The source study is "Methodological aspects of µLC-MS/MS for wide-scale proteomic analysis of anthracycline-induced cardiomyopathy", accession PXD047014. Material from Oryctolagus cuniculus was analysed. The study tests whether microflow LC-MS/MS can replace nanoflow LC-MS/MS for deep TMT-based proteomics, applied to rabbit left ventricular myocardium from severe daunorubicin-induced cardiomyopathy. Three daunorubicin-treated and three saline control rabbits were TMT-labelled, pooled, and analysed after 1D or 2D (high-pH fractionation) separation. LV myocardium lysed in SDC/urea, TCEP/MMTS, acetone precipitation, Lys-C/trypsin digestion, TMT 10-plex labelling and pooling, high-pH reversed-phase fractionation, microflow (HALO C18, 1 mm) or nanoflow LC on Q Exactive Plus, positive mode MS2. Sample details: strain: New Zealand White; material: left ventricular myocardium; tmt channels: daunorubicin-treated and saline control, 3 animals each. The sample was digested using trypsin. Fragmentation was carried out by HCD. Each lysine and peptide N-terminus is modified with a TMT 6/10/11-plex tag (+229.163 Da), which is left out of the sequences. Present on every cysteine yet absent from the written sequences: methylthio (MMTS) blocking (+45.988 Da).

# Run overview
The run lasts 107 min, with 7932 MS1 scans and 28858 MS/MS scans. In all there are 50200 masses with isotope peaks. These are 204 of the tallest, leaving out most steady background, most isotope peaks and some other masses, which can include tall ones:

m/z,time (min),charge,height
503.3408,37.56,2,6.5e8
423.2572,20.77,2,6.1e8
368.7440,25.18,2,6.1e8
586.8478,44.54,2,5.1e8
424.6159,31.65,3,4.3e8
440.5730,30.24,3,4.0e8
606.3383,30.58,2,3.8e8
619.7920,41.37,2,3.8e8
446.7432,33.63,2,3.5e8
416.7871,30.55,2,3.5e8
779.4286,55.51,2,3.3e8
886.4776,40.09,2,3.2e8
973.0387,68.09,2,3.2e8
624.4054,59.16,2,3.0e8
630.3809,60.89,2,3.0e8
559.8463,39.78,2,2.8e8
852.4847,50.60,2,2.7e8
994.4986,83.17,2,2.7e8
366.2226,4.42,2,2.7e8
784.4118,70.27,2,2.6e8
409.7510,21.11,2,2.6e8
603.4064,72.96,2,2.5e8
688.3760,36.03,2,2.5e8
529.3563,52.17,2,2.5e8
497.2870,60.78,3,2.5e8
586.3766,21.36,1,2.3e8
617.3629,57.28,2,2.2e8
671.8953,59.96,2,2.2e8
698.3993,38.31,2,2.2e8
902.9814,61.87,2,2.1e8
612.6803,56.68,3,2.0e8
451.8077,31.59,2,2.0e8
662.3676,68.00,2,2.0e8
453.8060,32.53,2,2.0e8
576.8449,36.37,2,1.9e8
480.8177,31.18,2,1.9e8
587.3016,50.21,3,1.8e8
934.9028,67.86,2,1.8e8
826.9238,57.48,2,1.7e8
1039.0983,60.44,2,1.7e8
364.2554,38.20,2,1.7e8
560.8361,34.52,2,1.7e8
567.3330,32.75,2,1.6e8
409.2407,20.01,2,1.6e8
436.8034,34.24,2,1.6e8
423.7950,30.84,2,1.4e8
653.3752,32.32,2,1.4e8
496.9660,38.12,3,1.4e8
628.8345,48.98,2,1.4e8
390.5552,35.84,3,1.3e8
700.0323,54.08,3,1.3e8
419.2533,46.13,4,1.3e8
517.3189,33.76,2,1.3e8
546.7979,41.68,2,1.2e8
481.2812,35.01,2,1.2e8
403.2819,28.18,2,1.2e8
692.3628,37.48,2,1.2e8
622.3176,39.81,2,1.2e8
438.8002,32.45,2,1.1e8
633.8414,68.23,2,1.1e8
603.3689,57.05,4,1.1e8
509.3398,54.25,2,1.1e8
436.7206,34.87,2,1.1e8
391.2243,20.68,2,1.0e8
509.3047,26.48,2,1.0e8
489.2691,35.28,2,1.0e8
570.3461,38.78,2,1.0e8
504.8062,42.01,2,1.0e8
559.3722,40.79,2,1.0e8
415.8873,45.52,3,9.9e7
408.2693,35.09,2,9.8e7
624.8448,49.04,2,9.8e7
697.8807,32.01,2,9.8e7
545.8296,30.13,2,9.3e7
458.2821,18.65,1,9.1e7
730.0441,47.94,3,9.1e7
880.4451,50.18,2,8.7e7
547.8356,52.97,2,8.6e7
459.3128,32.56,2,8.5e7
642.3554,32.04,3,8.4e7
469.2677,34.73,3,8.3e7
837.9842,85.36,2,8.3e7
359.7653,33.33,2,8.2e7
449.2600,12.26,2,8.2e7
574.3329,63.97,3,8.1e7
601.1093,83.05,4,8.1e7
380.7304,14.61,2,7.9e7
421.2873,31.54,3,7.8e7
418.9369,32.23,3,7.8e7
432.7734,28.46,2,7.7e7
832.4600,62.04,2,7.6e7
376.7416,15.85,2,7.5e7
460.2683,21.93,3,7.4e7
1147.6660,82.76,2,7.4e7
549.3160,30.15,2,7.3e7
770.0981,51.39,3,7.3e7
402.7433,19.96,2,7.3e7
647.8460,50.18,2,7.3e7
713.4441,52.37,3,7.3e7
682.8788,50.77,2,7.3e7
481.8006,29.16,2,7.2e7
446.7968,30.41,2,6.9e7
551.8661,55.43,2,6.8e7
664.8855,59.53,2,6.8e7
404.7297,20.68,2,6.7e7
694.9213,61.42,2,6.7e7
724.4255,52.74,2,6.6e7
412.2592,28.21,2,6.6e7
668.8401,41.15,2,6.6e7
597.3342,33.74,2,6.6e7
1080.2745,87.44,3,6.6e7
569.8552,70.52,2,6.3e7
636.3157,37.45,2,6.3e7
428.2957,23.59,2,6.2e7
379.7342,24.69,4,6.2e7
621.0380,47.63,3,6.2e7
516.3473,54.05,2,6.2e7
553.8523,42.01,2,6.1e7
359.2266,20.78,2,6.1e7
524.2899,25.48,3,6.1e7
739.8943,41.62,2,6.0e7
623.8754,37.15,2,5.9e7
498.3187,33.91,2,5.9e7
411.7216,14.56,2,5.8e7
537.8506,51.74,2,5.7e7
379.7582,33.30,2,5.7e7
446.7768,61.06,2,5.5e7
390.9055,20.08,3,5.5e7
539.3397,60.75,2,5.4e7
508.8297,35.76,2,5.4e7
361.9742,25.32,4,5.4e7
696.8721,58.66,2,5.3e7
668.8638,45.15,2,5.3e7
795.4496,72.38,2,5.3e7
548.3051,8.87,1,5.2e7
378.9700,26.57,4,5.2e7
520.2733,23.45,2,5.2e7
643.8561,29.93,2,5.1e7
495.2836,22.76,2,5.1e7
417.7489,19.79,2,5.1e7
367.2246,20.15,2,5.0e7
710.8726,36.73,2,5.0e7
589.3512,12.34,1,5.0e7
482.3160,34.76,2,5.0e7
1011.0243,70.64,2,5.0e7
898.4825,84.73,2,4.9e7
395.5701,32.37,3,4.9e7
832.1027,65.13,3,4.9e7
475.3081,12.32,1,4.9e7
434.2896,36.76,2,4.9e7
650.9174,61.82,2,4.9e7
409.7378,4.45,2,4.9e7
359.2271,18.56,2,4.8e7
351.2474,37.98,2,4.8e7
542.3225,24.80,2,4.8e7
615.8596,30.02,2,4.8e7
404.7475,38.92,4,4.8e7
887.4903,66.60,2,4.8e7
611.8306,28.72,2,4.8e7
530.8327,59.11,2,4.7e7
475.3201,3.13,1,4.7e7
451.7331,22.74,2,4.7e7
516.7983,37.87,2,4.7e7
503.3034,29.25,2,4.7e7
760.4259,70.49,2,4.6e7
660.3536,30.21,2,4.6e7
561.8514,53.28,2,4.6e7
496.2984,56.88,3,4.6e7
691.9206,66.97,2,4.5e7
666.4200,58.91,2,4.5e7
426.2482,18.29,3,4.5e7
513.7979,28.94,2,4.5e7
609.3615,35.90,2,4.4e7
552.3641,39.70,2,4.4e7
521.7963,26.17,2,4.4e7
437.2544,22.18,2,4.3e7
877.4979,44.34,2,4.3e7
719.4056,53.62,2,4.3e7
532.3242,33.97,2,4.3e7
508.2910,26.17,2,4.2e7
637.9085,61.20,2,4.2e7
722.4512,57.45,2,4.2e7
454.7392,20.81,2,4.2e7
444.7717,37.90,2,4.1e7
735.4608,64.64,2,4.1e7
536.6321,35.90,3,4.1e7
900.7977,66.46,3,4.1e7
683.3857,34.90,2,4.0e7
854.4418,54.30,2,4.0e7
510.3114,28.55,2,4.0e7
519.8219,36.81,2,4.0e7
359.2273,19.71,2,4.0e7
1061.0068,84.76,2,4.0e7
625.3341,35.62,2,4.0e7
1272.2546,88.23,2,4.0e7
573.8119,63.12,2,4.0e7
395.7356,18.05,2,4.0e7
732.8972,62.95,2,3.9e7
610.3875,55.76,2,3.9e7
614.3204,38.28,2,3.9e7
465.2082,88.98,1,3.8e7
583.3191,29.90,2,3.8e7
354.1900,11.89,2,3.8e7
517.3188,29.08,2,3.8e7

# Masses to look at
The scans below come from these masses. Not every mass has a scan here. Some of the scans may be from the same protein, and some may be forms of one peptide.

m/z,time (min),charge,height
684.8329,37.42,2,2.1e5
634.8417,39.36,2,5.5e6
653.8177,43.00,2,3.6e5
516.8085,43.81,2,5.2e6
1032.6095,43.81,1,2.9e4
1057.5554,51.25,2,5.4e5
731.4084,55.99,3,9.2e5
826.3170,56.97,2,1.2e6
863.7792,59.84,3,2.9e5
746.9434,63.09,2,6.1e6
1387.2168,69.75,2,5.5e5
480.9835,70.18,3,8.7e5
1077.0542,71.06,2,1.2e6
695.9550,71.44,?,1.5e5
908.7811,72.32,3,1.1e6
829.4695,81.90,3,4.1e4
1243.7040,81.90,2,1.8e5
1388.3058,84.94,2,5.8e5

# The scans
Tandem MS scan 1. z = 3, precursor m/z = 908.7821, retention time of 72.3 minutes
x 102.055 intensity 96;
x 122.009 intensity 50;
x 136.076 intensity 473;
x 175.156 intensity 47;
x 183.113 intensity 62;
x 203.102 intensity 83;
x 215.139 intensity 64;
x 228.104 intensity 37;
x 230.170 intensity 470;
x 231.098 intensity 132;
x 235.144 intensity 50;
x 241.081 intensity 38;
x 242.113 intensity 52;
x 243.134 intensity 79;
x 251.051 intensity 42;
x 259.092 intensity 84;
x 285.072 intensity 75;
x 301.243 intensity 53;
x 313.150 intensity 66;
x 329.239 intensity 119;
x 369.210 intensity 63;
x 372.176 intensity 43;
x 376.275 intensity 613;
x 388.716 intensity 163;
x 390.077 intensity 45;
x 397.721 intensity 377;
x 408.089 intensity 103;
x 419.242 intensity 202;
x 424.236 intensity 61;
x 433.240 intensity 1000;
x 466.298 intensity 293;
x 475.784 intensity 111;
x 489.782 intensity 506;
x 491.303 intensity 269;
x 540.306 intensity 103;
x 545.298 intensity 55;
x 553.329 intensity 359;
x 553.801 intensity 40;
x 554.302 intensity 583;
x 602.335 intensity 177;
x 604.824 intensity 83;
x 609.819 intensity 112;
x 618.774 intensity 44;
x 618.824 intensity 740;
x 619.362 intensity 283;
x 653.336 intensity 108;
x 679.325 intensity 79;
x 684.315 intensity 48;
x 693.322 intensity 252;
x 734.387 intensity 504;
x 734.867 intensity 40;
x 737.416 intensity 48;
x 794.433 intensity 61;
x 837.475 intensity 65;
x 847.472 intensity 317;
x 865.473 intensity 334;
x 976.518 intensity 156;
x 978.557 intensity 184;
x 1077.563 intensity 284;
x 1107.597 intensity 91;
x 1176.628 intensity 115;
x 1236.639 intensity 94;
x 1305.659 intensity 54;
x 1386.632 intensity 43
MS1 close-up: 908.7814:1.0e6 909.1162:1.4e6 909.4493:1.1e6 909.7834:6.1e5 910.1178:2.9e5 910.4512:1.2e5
Proposed sequence: VHSPSGALEECYVTEIDQDK [near certain, 99%]
Fragment ions: {"433.24": "b_7++", "618.82": "b_10++", "376.28": "y_1", "554.30": "b_9++", "489.78": "b_8++", "734.39": "y_4", "136.08": "Imm-Y", "230.17": "intact tag", "397.72": "b_6++", "553.33": "b_3", "865.47": "b_7", "847.47": "y_5", "466.30": "b_2", "1077.56": "y_7", "619.36": "y_3", "491.30": "y_2", "693.32": "b_11++", "978.56": "b_8", "602.34": "y_3-NH3", "388.72": "b_6-H2O++", "976.52": "y_6", "231.10": "int TE", "329.24": "b_1", "1176.63": "y_8", "609.82": "b_10-H2O++", "408.09": "int EEC", "102.06": "Imm-E", "1236.64": "b_10", "1107.60": "b_9", "259.09": "int EE", "203.10": "int TE-CO", "243.13": "int LE", "313.15": "int PSGA", "837.48": "a_7", "215.14": "int LE-CO", "369.21": "b_5++", "794.43": "b_6", "424.24": "y_5++", "545.30": "b_9-H2O++", "301.24": "a_1", "242.11": "int PSG", "684.32": "b_11-H2O++", "737.42": "b_5", "390.08": "int EEC-H2O", "372.18": "int LEE", "241.08": "int EE-H2O"}

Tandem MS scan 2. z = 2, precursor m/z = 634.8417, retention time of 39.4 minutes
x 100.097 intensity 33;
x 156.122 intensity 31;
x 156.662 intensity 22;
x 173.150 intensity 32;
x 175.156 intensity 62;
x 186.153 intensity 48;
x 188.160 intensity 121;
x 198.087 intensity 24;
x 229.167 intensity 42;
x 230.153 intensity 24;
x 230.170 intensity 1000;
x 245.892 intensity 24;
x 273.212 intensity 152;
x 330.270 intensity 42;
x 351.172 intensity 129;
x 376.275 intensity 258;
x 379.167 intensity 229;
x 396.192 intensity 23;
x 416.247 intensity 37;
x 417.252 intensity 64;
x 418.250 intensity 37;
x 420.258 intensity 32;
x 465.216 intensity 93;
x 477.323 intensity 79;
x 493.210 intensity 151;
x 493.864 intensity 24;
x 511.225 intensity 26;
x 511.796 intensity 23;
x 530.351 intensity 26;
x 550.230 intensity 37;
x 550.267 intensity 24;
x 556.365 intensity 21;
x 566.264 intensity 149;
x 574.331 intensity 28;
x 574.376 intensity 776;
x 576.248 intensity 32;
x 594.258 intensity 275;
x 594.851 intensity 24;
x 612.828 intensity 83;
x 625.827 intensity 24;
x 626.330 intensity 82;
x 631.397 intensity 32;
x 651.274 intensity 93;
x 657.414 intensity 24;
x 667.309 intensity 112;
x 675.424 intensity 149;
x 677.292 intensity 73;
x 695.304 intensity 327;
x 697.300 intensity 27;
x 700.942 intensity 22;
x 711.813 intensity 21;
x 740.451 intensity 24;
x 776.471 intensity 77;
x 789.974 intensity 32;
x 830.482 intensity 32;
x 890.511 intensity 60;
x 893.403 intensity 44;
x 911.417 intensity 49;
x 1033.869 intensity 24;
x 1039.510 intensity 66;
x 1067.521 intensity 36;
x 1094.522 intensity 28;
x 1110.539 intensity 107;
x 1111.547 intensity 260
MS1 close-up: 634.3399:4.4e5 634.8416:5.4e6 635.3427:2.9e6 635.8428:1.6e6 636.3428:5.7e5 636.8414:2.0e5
Proposed sequence: CNTTPTK [near certain, 99%]
Fragment ions: {"230.17": "intact tag", "574.38": "y_3", "695.30": "b_4", "594.26": "b_3", "376.28": "y_1", "379.17": "b_1", "493.21": "b_2", "675.42": "y_4", "566.26": "a_3", "351.17": "a_1", "667.31": "a_4", "465.22": "a_2", "626.33": "parent-NH3++", "477.32": "y_2", "776.47": "y_5", "677.29": "b_4-H2O", "890.51": "y_6", "893.40": "b_6", "576.25": "b_3-H2O", "657.41": "y_4-H2O", "556.37": "y_3-H2O"}

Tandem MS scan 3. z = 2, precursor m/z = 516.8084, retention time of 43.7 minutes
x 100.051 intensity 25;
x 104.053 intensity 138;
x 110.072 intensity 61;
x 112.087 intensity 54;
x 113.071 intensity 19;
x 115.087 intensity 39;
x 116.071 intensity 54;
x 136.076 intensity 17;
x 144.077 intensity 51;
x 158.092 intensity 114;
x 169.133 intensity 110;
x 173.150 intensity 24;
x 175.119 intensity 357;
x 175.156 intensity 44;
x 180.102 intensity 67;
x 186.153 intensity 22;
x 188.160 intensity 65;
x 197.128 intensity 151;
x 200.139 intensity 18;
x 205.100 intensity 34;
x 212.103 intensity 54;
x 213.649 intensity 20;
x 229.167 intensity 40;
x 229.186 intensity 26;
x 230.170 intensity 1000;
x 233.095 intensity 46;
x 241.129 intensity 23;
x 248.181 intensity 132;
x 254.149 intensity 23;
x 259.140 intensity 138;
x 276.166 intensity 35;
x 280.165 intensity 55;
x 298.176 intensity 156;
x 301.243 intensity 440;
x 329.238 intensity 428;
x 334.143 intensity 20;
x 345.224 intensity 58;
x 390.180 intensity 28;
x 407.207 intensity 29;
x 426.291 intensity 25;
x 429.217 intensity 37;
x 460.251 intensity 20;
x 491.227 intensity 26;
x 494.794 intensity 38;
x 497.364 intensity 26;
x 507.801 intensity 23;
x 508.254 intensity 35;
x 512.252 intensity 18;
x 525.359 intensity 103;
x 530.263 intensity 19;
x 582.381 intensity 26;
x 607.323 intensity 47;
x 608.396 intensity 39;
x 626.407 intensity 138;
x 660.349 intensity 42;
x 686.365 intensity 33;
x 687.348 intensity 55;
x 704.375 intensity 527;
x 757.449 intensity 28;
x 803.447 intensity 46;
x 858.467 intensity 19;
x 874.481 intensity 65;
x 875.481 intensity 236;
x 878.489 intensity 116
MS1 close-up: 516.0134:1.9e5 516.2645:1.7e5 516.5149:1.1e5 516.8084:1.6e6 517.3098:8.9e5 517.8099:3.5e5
Proposed sequence: VPVTMTR [near certain, 99%]
Fragment ions: {"230.17": "intact tag", "704.38": "y_6", "301.24": "a_1", "329.24": "b_1", "175.12": "y_1", "298.18": "int PVT", "197.13": "int PV", "104.05": "Imm-M", "626.41": "b_4", "259.14": "y_2-NH3", "158.09": "y_1-NH3", "169.13": "int PV-CO", "525.36": "b_3", "687.35": "y_6-NH3", "280.17": "int PVT-H2O", "112.09": "Imm-R-NH3", "607.32": "y_5", "233.10": "int TM", "608.40": "b_4-H2O", "429.22": "int PVTM", "508.25": "y_4", "276.17": "y_2", "205.10": "int TM-CO", "686.37": "y_6-H2O", "407.21": "y_3", "390.18": "y_3-NH3", "757.45": "b_5", "491.23": "y_4-NH3", "497.36": "a_3", "426.29": "b_2", "507.80": "parent-H2O++", "334.14": "int TMT", "530.26": "int PVTMT"}

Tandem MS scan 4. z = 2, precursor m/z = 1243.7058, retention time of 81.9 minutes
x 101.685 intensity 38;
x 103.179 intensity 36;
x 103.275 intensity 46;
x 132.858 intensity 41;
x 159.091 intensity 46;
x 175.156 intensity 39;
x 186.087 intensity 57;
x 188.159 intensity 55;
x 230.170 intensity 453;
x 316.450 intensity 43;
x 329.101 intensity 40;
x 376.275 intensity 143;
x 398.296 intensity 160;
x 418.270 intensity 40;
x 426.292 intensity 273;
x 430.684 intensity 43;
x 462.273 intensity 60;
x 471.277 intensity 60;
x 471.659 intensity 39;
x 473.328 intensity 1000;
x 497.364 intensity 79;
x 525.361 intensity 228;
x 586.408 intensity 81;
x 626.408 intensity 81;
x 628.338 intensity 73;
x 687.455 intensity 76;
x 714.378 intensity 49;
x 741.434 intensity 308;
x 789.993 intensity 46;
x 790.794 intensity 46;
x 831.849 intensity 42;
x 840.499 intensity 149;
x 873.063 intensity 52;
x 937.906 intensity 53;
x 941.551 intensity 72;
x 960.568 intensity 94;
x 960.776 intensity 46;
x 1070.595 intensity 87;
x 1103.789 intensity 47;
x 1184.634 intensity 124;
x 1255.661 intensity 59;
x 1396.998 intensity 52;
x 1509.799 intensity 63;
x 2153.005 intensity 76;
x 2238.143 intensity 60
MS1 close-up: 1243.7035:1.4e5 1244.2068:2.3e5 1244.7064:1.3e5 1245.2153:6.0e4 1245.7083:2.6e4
Proposed sequence: PVVTDVTENAATVSWTLPK [near certain, 99%]
Fragment ions: {"473.33": "y_2", "230.17": "intact tag", "741.43": "b_5", "426.29": "b_2", "525.36": "b_3", "398.30": "a_2", "840.50": "b_6", "376.28": "y_1", "1184.63": "b_9", "960.57": "y_6", "1070.60": "b_8", "586.41": "y_3", "626.41": "b_4", "497.36": "a_3", "687.46": "y_4", "941.55": "b_7", "1509.80": "b_13-NH3", "1255.66": "b_10", "186.09": "int NA", "159.09": "Imm-W"}

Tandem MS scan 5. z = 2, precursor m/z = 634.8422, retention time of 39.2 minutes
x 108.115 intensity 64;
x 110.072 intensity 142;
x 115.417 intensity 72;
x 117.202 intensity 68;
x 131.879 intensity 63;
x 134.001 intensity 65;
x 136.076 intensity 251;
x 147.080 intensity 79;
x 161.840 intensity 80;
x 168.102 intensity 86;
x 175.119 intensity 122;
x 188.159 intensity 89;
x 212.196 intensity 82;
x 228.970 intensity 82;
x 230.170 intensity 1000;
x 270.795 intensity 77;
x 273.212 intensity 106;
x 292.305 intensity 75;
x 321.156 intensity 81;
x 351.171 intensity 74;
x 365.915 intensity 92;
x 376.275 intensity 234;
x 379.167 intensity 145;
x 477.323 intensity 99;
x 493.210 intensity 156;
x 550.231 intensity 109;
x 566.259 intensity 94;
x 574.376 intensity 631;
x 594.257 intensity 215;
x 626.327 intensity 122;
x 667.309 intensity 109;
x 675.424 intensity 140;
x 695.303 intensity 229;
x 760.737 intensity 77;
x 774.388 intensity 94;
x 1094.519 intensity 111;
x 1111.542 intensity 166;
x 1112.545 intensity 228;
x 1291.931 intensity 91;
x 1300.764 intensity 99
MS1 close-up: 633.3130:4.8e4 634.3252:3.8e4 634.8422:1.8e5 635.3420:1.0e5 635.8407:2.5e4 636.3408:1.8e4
Same precursor as scan 2 and at about the same time. Recurring here: scan 2's b_1, b_2, b_3, b_4, y_1, y_2, y_3 and y_4.
Proposed sequence: CNTTPTK [near certain, 99%]
Fragment ions: {"230.17": "intact tag", "574.38": "y_3", "376.28": "y_1", "695.30": "b_4", "594.26": "b_3", "493.21": "b_2", "379.17": "b_1", "675.42": "y_4", "626.33": "parent-NH3++", "667.31": "a_4", "477.32": "y_2", "566.26": "a_3", "351.17": "a_1"}

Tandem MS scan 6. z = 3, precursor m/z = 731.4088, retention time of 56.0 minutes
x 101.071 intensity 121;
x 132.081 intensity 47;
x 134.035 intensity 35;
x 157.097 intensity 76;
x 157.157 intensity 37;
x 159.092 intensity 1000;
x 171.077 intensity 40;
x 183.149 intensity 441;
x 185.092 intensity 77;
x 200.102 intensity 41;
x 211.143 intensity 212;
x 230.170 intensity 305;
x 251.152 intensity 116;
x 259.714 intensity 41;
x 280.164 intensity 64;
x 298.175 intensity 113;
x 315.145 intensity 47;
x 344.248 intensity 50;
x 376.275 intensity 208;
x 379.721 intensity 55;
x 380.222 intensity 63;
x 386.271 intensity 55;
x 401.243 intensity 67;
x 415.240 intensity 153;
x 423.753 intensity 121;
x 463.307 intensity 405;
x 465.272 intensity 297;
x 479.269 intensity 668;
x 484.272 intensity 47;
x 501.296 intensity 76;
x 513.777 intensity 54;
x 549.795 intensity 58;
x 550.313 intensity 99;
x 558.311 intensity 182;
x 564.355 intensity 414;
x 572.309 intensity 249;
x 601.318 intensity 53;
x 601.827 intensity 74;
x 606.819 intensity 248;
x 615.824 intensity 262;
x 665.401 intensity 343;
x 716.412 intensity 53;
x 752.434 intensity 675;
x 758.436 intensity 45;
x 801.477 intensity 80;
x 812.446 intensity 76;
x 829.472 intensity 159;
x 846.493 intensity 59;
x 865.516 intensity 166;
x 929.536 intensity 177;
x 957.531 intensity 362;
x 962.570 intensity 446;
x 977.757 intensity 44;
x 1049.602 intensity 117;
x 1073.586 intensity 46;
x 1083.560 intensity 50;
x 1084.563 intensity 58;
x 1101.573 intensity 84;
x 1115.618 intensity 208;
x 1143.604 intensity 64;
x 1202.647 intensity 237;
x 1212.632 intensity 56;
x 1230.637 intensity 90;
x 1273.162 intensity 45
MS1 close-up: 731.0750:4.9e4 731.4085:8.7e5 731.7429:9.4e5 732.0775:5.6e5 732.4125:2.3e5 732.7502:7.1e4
Proposed sequence: RDVASAQWSPLSTTSK [near certain, 99%]
Fragment ions: {"159.09": "Imm-W", "752.43": "y_5", "479.27": "b_7++", "962.57": "y_7", "183.15": "int PL-CO", "564.36": "y_3", "463.31": "y_2", "957.53": "b_7", "665.40": "y_4", "230.17": "intact tag", "615.82": "b_9++", "572.31": "b_8++", "606.82": "b_9-H2O++", "1202.65": "a_9", "211.14": "int PL", "1115.62": "a_8", "376.28": "y_1", "929.54": "a_7", "865.52": "y_6", "829.47": "b_6", "415.24": "b_6++", "101.07": "Imm-Q", "1049.60": "y_8", "251.15": "b_2++", "298.18": "int SPL", "1230.64": "b_9", "801.48": "a_6", "185.09": "int SP", "157.10": "int SP-CO", "501.30": "b_2", "812.45": "b_6-NH3", "1143.60": "b_8", "280.16": "int SPL-H2O", "1212.63": "b_9-H2O", "379.72": "b_5++", "386.27": "b_1", "315.15": "int QW", "484.27": "b_2-NH3", "758.44": "b_5", "200.10": "int AQ"}

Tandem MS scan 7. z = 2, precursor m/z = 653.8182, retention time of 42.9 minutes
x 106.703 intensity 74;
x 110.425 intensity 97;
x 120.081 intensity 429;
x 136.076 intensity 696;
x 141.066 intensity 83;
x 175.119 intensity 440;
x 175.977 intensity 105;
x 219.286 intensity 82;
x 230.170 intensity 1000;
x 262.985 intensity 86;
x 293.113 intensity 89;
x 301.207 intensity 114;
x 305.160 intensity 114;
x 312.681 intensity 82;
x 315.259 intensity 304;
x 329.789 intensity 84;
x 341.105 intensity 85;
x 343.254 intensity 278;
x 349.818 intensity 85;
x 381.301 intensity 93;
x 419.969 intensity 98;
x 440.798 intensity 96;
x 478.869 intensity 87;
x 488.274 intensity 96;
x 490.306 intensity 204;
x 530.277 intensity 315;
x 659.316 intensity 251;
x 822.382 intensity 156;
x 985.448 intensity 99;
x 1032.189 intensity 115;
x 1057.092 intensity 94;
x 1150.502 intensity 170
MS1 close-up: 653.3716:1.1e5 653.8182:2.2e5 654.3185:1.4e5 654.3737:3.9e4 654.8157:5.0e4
Proposed sequence: ANDEYYFR [very likely, 90%]
Fragment ions: {"230.17": "intact tag", "136.08": "Imm-Y", "175.12": "y_1", "120.08": "Imm-F", "530.28": "b_3", "659.32": "b_4", "822.38": "b_5", "301.21": "b_1", "305.16": "y_2-NH3", "985.45": "b_6", "293.11": "int EY"}

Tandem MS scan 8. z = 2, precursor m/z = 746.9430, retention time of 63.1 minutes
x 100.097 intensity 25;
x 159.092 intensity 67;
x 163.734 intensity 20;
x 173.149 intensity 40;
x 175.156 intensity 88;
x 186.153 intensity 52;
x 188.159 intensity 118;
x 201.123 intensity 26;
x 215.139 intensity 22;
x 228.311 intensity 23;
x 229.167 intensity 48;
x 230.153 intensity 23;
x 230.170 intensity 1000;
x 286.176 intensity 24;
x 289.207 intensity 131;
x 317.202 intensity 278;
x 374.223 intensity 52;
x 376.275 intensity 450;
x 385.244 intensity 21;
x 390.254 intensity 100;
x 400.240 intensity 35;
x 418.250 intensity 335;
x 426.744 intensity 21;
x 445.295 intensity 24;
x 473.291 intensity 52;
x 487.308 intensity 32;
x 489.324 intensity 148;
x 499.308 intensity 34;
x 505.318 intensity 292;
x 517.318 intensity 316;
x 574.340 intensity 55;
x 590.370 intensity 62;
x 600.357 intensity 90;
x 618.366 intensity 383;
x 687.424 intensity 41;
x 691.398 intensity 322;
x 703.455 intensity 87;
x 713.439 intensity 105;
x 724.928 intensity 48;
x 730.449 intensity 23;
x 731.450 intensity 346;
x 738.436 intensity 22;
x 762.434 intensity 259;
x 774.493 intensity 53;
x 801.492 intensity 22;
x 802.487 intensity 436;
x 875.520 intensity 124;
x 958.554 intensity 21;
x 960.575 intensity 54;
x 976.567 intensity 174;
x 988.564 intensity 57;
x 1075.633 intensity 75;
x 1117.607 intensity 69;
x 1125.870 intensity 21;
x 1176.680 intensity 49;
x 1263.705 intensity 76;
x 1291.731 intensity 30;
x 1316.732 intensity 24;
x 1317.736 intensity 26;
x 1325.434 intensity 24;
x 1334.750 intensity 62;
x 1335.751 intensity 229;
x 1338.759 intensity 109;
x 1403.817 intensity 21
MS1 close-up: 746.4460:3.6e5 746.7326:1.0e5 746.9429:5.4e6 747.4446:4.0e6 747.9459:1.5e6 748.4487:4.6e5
Proposed sequence: STVTLAWEK [near certain, 99%]
Fragment ions: {"230.17": "intact tag", "376.28": "y_1", "802.49": "b_6", "618.37": "b_4", "731.45": "b_5", "418.25": "b_2", "691.40": "y_3", "517.32": "b_3", "505.32": "y_2", "317.20": "b_1", "762.43": "y_4", "976.57": "y_6", "489.32": "a_3", "289.21": "a_1", "875.52": "y_5", "713.44": "b_5-H2O", "390.25": "a_2", "600.36": "b_4-H2O", "703.46": "a_5", "1075.63": "y_7", "1117.61": "b_8", "159.09": "Imm-W", "590.37": "a_4", "988.56": "b_7", "960.58": "a_7", "774.49": "a_6", "1176.68": "y_8", "400.24": "b_2-H2O", "499.31": "b_3-H2O", "487.31": "y_2-H2O", "201.12": "int TV", "286.18": "int TLA", "215.14": "int TL", "385.24": "int VTLA", "958.55": "y_6-H2O"}

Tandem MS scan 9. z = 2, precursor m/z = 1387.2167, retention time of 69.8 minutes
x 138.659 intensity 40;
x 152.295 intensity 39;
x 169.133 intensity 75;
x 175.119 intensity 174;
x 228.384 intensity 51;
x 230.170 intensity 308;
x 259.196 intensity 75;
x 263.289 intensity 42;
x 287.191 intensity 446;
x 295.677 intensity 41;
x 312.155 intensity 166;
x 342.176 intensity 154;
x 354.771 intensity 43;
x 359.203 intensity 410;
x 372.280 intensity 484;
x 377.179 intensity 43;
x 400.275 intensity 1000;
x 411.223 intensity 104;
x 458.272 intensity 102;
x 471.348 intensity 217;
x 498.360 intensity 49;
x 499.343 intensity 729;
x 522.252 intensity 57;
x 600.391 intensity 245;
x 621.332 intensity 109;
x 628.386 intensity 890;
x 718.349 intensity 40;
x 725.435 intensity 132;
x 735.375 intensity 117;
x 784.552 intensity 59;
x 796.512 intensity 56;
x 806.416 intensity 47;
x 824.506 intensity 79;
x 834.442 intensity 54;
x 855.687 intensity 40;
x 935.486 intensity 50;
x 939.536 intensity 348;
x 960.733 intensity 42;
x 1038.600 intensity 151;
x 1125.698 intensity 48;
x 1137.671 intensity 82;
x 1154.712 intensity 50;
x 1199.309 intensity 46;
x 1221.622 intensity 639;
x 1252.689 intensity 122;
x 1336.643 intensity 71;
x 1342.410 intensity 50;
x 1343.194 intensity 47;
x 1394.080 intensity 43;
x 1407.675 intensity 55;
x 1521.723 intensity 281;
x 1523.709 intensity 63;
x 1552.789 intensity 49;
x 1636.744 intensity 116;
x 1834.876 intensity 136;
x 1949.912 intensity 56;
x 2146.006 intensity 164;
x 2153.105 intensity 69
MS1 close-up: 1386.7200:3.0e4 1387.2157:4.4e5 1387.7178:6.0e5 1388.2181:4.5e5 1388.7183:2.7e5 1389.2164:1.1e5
Proposed sequence: GLVEPVDVVDNADGTQTVNYVPSR [near certain, 99%]
Fragment ions: {"400.28": "b_2", "628.39": "b_4", "499.34": "b_3", "1221.62": "y_11", "372.28": "a_2", "287.19": "b_1", "359.20": "y_3", "939.54": "b_7", "230.17": "intact tag", "1521.72": "y_14", "600.39": "a_4", "471.35": "a_3", "175.12": "y_1", "312.16": "int PVD", "2146.01": "y_20", "342.18": "y_3-NH3", "1038.60": "b_8", "1834.88": "y_17", "725.44": "b_5", "1252.69": "b_10", "735.38": "y_6", "1636.74": "y_15", "621.33": "y_5", "411.22": "int PVDV", "458.27": "y_4", "1137.67": "b_9", "824.51": "b_6", "259.20": "a_1", "1336.64": "y_12", "2153.11": "b_19", "796.51": "a_6", "1949.91": "y_18", "1407.68": "y_13", "834.44": "y_7", "935.49": "y_8", "1552.79": "b_13", "377.18": "int VNY", "718.35": "y_6-NH3"}

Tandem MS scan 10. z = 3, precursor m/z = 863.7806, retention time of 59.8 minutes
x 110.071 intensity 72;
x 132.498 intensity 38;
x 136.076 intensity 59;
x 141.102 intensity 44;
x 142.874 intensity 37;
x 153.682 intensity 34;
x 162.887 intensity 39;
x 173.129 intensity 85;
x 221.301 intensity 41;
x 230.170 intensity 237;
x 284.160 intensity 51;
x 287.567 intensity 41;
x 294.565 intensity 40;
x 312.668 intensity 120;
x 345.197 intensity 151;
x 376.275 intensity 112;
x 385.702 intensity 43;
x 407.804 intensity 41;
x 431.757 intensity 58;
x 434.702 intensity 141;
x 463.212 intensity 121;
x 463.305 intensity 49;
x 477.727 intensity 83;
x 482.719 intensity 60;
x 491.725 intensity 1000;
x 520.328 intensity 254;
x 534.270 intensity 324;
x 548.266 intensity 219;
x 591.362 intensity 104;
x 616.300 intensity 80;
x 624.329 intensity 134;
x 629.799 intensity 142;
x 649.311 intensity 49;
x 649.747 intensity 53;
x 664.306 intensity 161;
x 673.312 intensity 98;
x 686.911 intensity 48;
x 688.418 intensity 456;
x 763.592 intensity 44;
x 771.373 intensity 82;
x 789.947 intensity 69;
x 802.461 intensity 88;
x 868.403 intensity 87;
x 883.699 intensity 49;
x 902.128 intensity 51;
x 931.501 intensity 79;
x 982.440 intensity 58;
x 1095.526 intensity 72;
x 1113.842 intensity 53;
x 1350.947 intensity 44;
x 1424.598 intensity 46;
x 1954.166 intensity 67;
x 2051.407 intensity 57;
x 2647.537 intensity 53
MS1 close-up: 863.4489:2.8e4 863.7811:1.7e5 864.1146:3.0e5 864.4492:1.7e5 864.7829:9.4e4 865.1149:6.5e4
Proposed sequence: N(+0.98)AAHEDGGIYSLTVENPAGSK [near certain, 99%]
Fragment ions: {"491.73": "b_8++", "688.42": "y_5", "520.33": "y_3", "230.17": "intact tag", "548.27": "b_9++", "664.31": "b_11-H2O++", "345.20": "b_1", "629.80": "b_10++", "434.70": "b_6++", "624.33": "b_4", "463.21": "b_7++", "312.67": "b_4++", "376.28": "y_1", "591.36": "y_4", "673.31": "b_11++", "802.46": "y_6", "868.40": "b_6", "771.37": "b_13-H2O++", "931.50": "y_7", "1095.53": "b_9", "110.07": "Imm-H", "482.72": "b_8-H2O++", "136.08": "Imm-Y", "982.44": "b_8", "463.31": "y_2"}

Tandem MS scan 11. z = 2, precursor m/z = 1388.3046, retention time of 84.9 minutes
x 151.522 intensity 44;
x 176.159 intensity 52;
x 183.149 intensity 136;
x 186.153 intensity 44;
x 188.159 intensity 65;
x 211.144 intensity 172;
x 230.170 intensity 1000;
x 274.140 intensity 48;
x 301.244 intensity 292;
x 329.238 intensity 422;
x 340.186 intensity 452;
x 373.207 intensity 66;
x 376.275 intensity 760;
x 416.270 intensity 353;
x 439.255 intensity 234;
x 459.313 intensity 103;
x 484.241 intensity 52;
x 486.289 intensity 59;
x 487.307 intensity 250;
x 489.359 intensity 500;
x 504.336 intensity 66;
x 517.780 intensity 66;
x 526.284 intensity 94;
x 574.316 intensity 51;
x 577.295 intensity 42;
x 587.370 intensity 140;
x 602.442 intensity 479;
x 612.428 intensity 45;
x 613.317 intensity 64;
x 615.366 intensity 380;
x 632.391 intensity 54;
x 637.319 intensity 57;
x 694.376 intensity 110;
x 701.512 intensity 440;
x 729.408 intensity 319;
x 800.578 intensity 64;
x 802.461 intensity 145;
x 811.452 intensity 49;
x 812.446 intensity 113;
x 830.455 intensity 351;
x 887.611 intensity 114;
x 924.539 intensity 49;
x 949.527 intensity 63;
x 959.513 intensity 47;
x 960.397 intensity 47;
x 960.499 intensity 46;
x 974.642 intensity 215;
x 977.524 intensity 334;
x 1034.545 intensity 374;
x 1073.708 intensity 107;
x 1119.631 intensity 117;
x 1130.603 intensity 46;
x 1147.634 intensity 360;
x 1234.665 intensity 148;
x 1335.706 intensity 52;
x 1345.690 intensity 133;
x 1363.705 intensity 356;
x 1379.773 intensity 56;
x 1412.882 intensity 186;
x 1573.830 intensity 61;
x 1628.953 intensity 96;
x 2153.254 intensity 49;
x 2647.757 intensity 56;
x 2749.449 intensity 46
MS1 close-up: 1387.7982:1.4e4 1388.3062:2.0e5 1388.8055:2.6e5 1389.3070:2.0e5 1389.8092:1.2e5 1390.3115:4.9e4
Proposed sequence: VSAQNTFGISEPLEVSSVVIIK [near certain, 99%]
Fragment ions: {"230.17": "intact tag", "376.28": "y_1", "489.36": "y_2", "602.44": "y_3", "340.19": "int EPL", "701.51": "y_4", "329.24": "b_1", "615.37": "b_4", "1034.55": "b_8", "1147.63": "b_9", "1363.71": "b_11", "416.27": "b_2", "830.46": "b_6", "977.52": "b_7", "729.41": "b_5", "301.24": "a_1", "487.31": "b_3", "439.26": "int PLEV", "974.64": "y_7", "1412.88": "y_11", "211.14": "int PL", "1234.67": "b_10", "802.46": "a_6", "587.37": "a_4", "183.15": "int PL-CO", "1345.69": "b_11-H2O", "1119.63": "a_9", "887.61": "y_6", "812.45": "b_6-H2O", "1073.71": "y_8", "459.31": "a_3", "1628.95": "y_13", "526.28": "int PLEVS", "373.21": "int VSSV", "613.32": "int PLEVSS", "800.58": "y_5", "949.53": "a_7", "1573.83": "b_13", "1379.77": "parent-NH3++", "1335.71": "a_11", "274.14": "int VSS", "959.51": "b_7-H2O", "1130.60": "b_9-NH3", "960.50": "b_7-NH3"}

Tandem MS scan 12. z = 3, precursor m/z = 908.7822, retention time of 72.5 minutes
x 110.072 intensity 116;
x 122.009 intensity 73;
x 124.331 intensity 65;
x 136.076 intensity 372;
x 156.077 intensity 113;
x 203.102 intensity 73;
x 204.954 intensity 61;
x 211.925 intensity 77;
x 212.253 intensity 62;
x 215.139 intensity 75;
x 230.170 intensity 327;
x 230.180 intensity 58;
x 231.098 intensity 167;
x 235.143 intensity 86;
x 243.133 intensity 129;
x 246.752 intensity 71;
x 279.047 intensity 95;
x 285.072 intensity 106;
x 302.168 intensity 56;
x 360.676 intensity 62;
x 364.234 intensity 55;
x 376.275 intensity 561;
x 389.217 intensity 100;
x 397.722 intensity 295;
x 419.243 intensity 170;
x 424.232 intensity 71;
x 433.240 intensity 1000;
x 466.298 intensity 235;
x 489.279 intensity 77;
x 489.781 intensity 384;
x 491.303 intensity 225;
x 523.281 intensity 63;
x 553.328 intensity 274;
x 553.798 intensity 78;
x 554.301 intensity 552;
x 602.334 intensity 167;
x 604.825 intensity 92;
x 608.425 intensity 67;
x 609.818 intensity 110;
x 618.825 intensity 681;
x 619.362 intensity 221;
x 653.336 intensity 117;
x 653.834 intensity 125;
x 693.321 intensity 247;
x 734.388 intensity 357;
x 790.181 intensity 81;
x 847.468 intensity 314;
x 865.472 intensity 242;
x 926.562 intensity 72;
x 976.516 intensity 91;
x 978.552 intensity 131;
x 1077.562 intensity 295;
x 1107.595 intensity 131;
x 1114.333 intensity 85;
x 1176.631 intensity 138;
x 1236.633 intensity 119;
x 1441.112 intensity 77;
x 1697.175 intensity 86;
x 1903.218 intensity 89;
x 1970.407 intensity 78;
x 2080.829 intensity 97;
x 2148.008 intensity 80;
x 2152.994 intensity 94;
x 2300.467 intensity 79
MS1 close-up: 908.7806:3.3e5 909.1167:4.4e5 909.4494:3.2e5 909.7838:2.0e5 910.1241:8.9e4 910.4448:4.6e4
Same precursor as scan 1 and at about the same time. The peaks in common include scan 1's y_1, y_2, y_3, y_4, y_5, y_6, y_7 and y_8.
Proposed sequence: VHSPSGALEECYVTEIDQDK [near certain, 99%]
Fragment ions: {"433.24": "b_7++", "618.83": "b_10++", "376.28": "y_1", "554.30": "b_9++", "489.78": "b_8++", "136.08": "Imm-Y", "734.39": "y_4", "230.17": "intact tag", "847.47": "y_5", "1077.56": "y_7", "397.72": "b_6++", "553.33": "b_3", "693.32": "b_11++", "865.47": "b_7", "466.30": "b_2", "491.30": "y_2", "619.36": "y_3", "602.33": "y_3-NH3", "231.10": "int TE", "1176.63": "y_8", "978.55": "b_8", "1107.60": "b_9", "243.13": "int LE", "1236.63": "b_10", "110.07": "Imm-H", "609.82": "b_10-H2O++", "279.05": "int EC", "976.52": "y_6", "215.14": "int LE-CO", "203.10": "int TE-CO"}

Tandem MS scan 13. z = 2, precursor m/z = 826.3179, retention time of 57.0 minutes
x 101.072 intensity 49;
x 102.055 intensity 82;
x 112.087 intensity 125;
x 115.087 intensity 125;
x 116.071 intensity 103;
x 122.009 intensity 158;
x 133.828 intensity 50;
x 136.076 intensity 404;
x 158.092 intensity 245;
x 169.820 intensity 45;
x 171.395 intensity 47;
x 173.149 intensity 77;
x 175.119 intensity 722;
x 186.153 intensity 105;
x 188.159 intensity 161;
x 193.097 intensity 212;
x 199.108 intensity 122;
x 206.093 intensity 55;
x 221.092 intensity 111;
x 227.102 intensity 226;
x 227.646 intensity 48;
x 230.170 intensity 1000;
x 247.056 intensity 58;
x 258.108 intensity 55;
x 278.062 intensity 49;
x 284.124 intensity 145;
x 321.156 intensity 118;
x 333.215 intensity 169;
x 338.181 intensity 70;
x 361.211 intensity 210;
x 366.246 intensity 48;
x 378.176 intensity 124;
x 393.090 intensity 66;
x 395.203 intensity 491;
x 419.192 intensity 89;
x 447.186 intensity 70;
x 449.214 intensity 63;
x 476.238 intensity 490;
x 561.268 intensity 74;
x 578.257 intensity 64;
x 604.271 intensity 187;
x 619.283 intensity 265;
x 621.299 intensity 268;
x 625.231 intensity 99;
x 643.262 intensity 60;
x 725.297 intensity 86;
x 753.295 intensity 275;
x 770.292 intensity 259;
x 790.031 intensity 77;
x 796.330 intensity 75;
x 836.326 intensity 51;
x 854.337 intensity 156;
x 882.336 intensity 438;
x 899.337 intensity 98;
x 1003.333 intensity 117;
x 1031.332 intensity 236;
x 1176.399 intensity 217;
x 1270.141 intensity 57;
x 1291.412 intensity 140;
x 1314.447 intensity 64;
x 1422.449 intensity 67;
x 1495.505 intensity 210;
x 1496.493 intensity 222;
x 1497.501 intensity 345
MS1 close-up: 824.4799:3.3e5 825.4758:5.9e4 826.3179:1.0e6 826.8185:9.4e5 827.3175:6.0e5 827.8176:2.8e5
Proposed sequence: MDCQECPEGYR [near certain, 99%]
Fragment ions: {"230.17": "intact tag", "175.12": "y_1", "395.20": "y_3", "476.24": "b_2", "882.34": "b_5", "136.08": "Imm-Y", "753.30": "b_4", "621.30": "y_5", "770.29": "y_6", "158.09": "y_1-NH3", "1031.33": "b_6", "227.10": "int PE", "1176.40": "y_9", "193.10": "int GY-CO", "361.21": "b_1", "604.27": "y_5-NH3", "333.22": "a_1", "854.34": "a_5", "284.12": "int PEG", "1291.41": "y_10", "112.09": "Imm-R-NH3", "378.18": "y_3-NH3", "199.11": "int PE-CO", "321.16": "y_2-NH3", "1003.33": "a_6", "221.09": "int GY", "625.23": "b_3", "899.34": "y_7", "725.30": "a_4", "102.06": "Imm-E", "338.18": "y_2", "447.19": "int PEGY", "393.09": "int DCQ", "1314.45": "b_9", "247.06": "int CP", "258.11": "int QE", "101.07": "Imm-Q", "278.06": "int CQ"}

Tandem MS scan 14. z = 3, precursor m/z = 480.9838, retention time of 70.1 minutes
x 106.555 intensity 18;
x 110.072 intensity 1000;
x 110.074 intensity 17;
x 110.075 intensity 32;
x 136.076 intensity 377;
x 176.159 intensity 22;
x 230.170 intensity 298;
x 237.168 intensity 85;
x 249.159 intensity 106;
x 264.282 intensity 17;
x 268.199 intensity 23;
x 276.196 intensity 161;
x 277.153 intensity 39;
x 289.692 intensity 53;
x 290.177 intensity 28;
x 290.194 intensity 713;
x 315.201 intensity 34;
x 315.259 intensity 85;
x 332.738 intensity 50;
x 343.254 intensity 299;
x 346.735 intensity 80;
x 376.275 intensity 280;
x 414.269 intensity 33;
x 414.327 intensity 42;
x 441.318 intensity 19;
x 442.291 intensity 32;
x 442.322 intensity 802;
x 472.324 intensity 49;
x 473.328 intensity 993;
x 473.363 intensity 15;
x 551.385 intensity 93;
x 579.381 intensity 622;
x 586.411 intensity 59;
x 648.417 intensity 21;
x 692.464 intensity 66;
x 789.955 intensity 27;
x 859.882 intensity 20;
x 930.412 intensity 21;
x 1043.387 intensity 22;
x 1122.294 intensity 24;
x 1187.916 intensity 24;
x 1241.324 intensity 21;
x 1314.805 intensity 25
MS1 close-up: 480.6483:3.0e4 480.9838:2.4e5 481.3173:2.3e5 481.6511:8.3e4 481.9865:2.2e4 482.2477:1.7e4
Proposed sequence: LVHLYIPK [near certain, 99%]
Fragment ions: {"110.07": "Imm-H", "473.33": "y_2", "442.32": "b_2", "290.19": "b_3++", "579.38": "b_3", "136.08": "Imm-Y", "343.25": "b_1", "230.17": "intact tag", "376.28": "y_1", "249.16": "int LY-CO", "551.39": "a_3", "315.26": "a_1", "237.17": "y_2++", "346.74": "b_4++", "692.46": "b_4", "586.41": "y_3", "414.33": "a_2", "277.15": "int LY"}

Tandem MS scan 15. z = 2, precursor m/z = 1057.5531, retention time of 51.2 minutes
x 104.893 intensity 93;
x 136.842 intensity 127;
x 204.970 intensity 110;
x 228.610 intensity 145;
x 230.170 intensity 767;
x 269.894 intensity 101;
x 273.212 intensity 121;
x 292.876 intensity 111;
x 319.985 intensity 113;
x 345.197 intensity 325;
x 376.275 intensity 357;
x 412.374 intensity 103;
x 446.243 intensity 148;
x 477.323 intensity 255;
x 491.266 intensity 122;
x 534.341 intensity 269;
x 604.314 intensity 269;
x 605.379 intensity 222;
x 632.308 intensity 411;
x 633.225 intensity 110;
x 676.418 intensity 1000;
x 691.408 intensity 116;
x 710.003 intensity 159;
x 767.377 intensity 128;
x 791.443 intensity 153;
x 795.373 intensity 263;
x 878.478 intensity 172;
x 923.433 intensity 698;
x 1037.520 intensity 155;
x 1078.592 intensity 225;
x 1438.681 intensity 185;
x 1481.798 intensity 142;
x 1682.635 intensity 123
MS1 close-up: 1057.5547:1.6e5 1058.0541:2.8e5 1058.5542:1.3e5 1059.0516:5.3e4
Proposed sequence: DTGEYQITVSN(+0.98)AAGTK [near certain, 99%]
Fragment ions: {"676.42": "y_5", "230.17": "intact tag", "923.43": "b_6", "632.31": "b_4", "376.28": "y_1", "345.20": "b_1", "604.31": "a_4", "534.34": "y_3", "795.37": "b_5", "477.32": "y_2", "1078.59": "y_9", "605.38": "y_4", "1438.68": "b_11", "878.48": "y_7", "791.44": "y_6", "446.24": "b_2", "767.38": "a_5"}

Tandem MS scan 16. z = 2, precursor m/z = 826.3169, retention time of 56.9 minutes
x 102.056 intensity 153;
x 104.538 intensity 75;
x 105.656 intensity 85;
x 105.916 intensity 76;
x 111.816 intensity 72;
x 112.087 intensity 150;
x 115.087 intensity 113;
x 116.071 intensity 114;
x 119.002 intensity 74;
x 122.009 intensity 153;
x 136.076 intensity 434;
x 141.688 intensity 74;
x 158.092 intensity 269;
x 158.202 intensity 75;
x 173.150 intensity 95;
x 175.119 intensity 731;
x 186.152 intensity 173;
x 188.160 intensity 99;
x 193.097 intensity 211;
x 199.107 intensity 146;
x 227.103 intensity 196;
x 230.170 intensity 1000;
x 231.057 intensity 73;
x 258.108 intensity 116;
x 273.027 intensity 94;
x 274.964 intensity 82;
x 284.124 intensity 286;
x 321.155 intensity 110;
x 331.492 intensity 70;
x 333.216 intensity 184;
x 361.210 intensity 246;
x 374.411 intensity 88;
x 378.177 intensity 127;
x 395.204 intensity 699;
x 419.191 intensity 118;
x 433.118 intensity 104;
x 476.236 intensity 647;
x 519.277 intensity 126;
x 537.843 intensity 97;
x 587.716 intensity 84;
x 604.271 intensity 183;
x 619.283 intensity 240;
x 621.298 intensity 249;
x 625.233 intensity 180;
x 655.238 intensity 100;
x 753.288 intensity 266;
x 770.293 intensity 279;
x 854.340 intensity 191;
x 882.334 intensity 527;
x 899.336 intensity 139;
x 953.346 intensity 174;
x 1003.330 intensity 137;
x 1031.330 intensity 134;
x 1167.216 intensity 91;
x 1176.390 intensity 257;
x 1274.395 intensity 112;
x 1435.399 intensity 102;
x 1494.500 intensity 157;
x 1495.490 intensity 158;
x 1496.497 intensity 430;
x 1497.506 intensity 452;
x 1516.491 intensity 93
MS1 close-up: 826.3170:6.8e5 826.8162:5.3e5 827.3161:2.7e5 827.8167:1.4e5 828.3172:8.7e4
Same precursor as scan 13 and at about the same time. Shared peaks include that scan's b_5, b_6, y_1, y_3, y_5, y_6, y_7 and y_9.
Proposed sequence: MDCQECPEGYR [near certain, 99%]
Fragment ions: {"230.17": "intact tag", "175.12": "y_1", "395.20": "y_3", "476.24": "b_2", "882.33": "b_5", "136.08": "Imm-Y", "284.12": "int PEG", "770.29": "y_6", "158.09": "y_1-NH3", "753.29": "b_4", "1176.39": "y_9", "621.30": "y_5", "361.21": "b_1", "227.10": "int PE", "854.34": "a_5", "333.22": "a_1", "604.27": "y_5-NH3", "625.23": "b_3", "102.06": "Imm-E", "112.09": "Imm-R-NH3", "199.11": "int PE-CO", "899.34": "y_7", "1003.33": "a_6", "1031.33": "b_6", "378.18": "y_3-NH3", "258.11": "int QE", "1274.40": "y_10-NH3", "321.16": "y_2-NH3", "433.12": "int CPEG"}

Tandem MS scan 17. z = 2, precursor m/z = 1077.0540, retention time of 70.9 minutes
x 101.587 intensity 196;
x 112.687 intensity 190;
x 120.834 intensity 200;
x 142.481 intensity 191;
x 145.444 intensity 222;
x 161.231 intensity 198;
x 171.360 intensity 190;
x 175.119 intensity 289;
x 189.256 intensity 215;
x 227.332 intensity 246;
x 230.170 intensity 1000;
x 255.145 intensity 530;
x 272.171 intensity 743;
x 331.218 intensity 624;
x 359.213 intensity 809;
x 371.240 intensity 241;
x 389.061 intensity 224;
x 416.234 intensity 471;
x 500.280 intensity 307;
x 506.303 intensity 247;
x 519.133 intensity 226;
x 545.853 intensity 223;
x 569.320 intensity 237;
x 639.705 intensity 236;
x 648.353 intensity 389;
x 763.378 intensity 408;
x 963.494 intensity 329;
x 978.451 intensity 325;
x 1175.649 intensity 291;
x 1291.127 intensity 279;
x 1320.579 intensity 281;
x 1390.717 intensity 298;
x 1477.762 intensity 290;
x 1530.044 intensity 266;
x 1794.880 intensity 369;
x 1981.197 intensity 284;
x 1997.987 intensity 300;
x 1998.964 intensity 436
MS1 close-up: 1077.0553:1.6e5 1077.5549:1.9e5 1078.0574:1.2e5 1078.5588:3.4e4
Proposed sequence: EGPYSISVLYGEEEVPR [near certain, 99%]
Fragment ions: {"230.17": "intact tag", "359.21": "b_1", "272.17": "y_2", "331.22": "a_1", "255.15": "y_2-NH3", "416.23": "b_2", "763.38": "b_5", "1794.88": "y_16", "963.49": "b_7", "978.45": "y_8", "500.28": "y_4", "1390.72": "y_12", "1175.65": "b_9", "1477.76": "y_13", "175.12": "y_1", "371.24": "y_3"}

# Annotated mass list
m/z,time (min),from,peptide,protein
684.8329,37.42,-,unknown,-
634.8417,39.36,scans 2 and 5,CNTTPTK,Titin (A0A5F9CAU8)
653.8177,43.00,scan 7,ANDEYYFR,Titin (A0A5F9CAU8)
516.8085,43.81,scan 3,VPVTMTR,Titin (A0A5F9CAU8)
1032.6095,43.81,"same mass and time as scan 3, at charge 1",VPVTMTR,Titin (A0A5F9CAU8)
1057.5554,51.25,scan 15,DTGEYQITVSN(+0.98)AAGTK,Titin (A0A5F9CAU8)
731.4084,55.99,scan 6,RDVASAQWSPLSTTSK,Titin (A0A5F9CAU8)
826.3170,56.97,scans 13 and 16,MDCQECPEGYR,FLNA
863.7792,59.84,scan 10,N(+0.98)AAHEDGGIYSLTVENPAGSK,Titin (A0A5F9CAU8)
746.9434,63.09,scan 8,STVTLAWEK,Titin (A0A5F9CAU8)
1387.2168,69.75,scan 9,GLVEPVDVVDNADGTQTVNYVPSR,FLNA
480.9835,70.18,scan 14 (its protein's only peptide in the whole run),LVHLYIPK,SERPINA6 (rests on one peptide)
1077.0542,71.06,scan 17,EGPYSISVLYGEEEVPR,FLNA
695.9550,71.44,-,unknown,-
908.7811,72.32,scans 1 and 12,VHSPSGALEECYVTEIDQDK,FLNA
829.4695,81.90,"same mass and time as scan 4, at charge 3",PVVTDVTENAATVSWTLPK,Titin (A0A5F9CAU8)
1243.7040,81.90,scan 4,PVVTDVTENAATVSWTLPK,Titin (A0A5F9CAU8)
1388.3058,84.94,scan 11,VSAQNTFGISEPLEVSSVVIIK,Titin (A0A5F9CAU8)

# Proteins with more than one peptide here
- Scans 1, 9, 12, 13, 16 and 17: 4 peptides of Filamin A, alpha isoform 2 (Predicted) (FLNA, B7NZP9). These scans cover residues 1491-1531, 2367-2386 and 2473-2483 of its 2646 residues.
- Scans 2, 3, 4, 5, 6, 7, 8, 10, 11 and 15: 9 peptides of Titin (A0A5F9CAU8). These scans cover residues 55-75, 126-141, 354-369, 487-505, 843-850, 1587-1595, 1826-1832, 1924-1930 and 2640-2661 of its 2737 residues.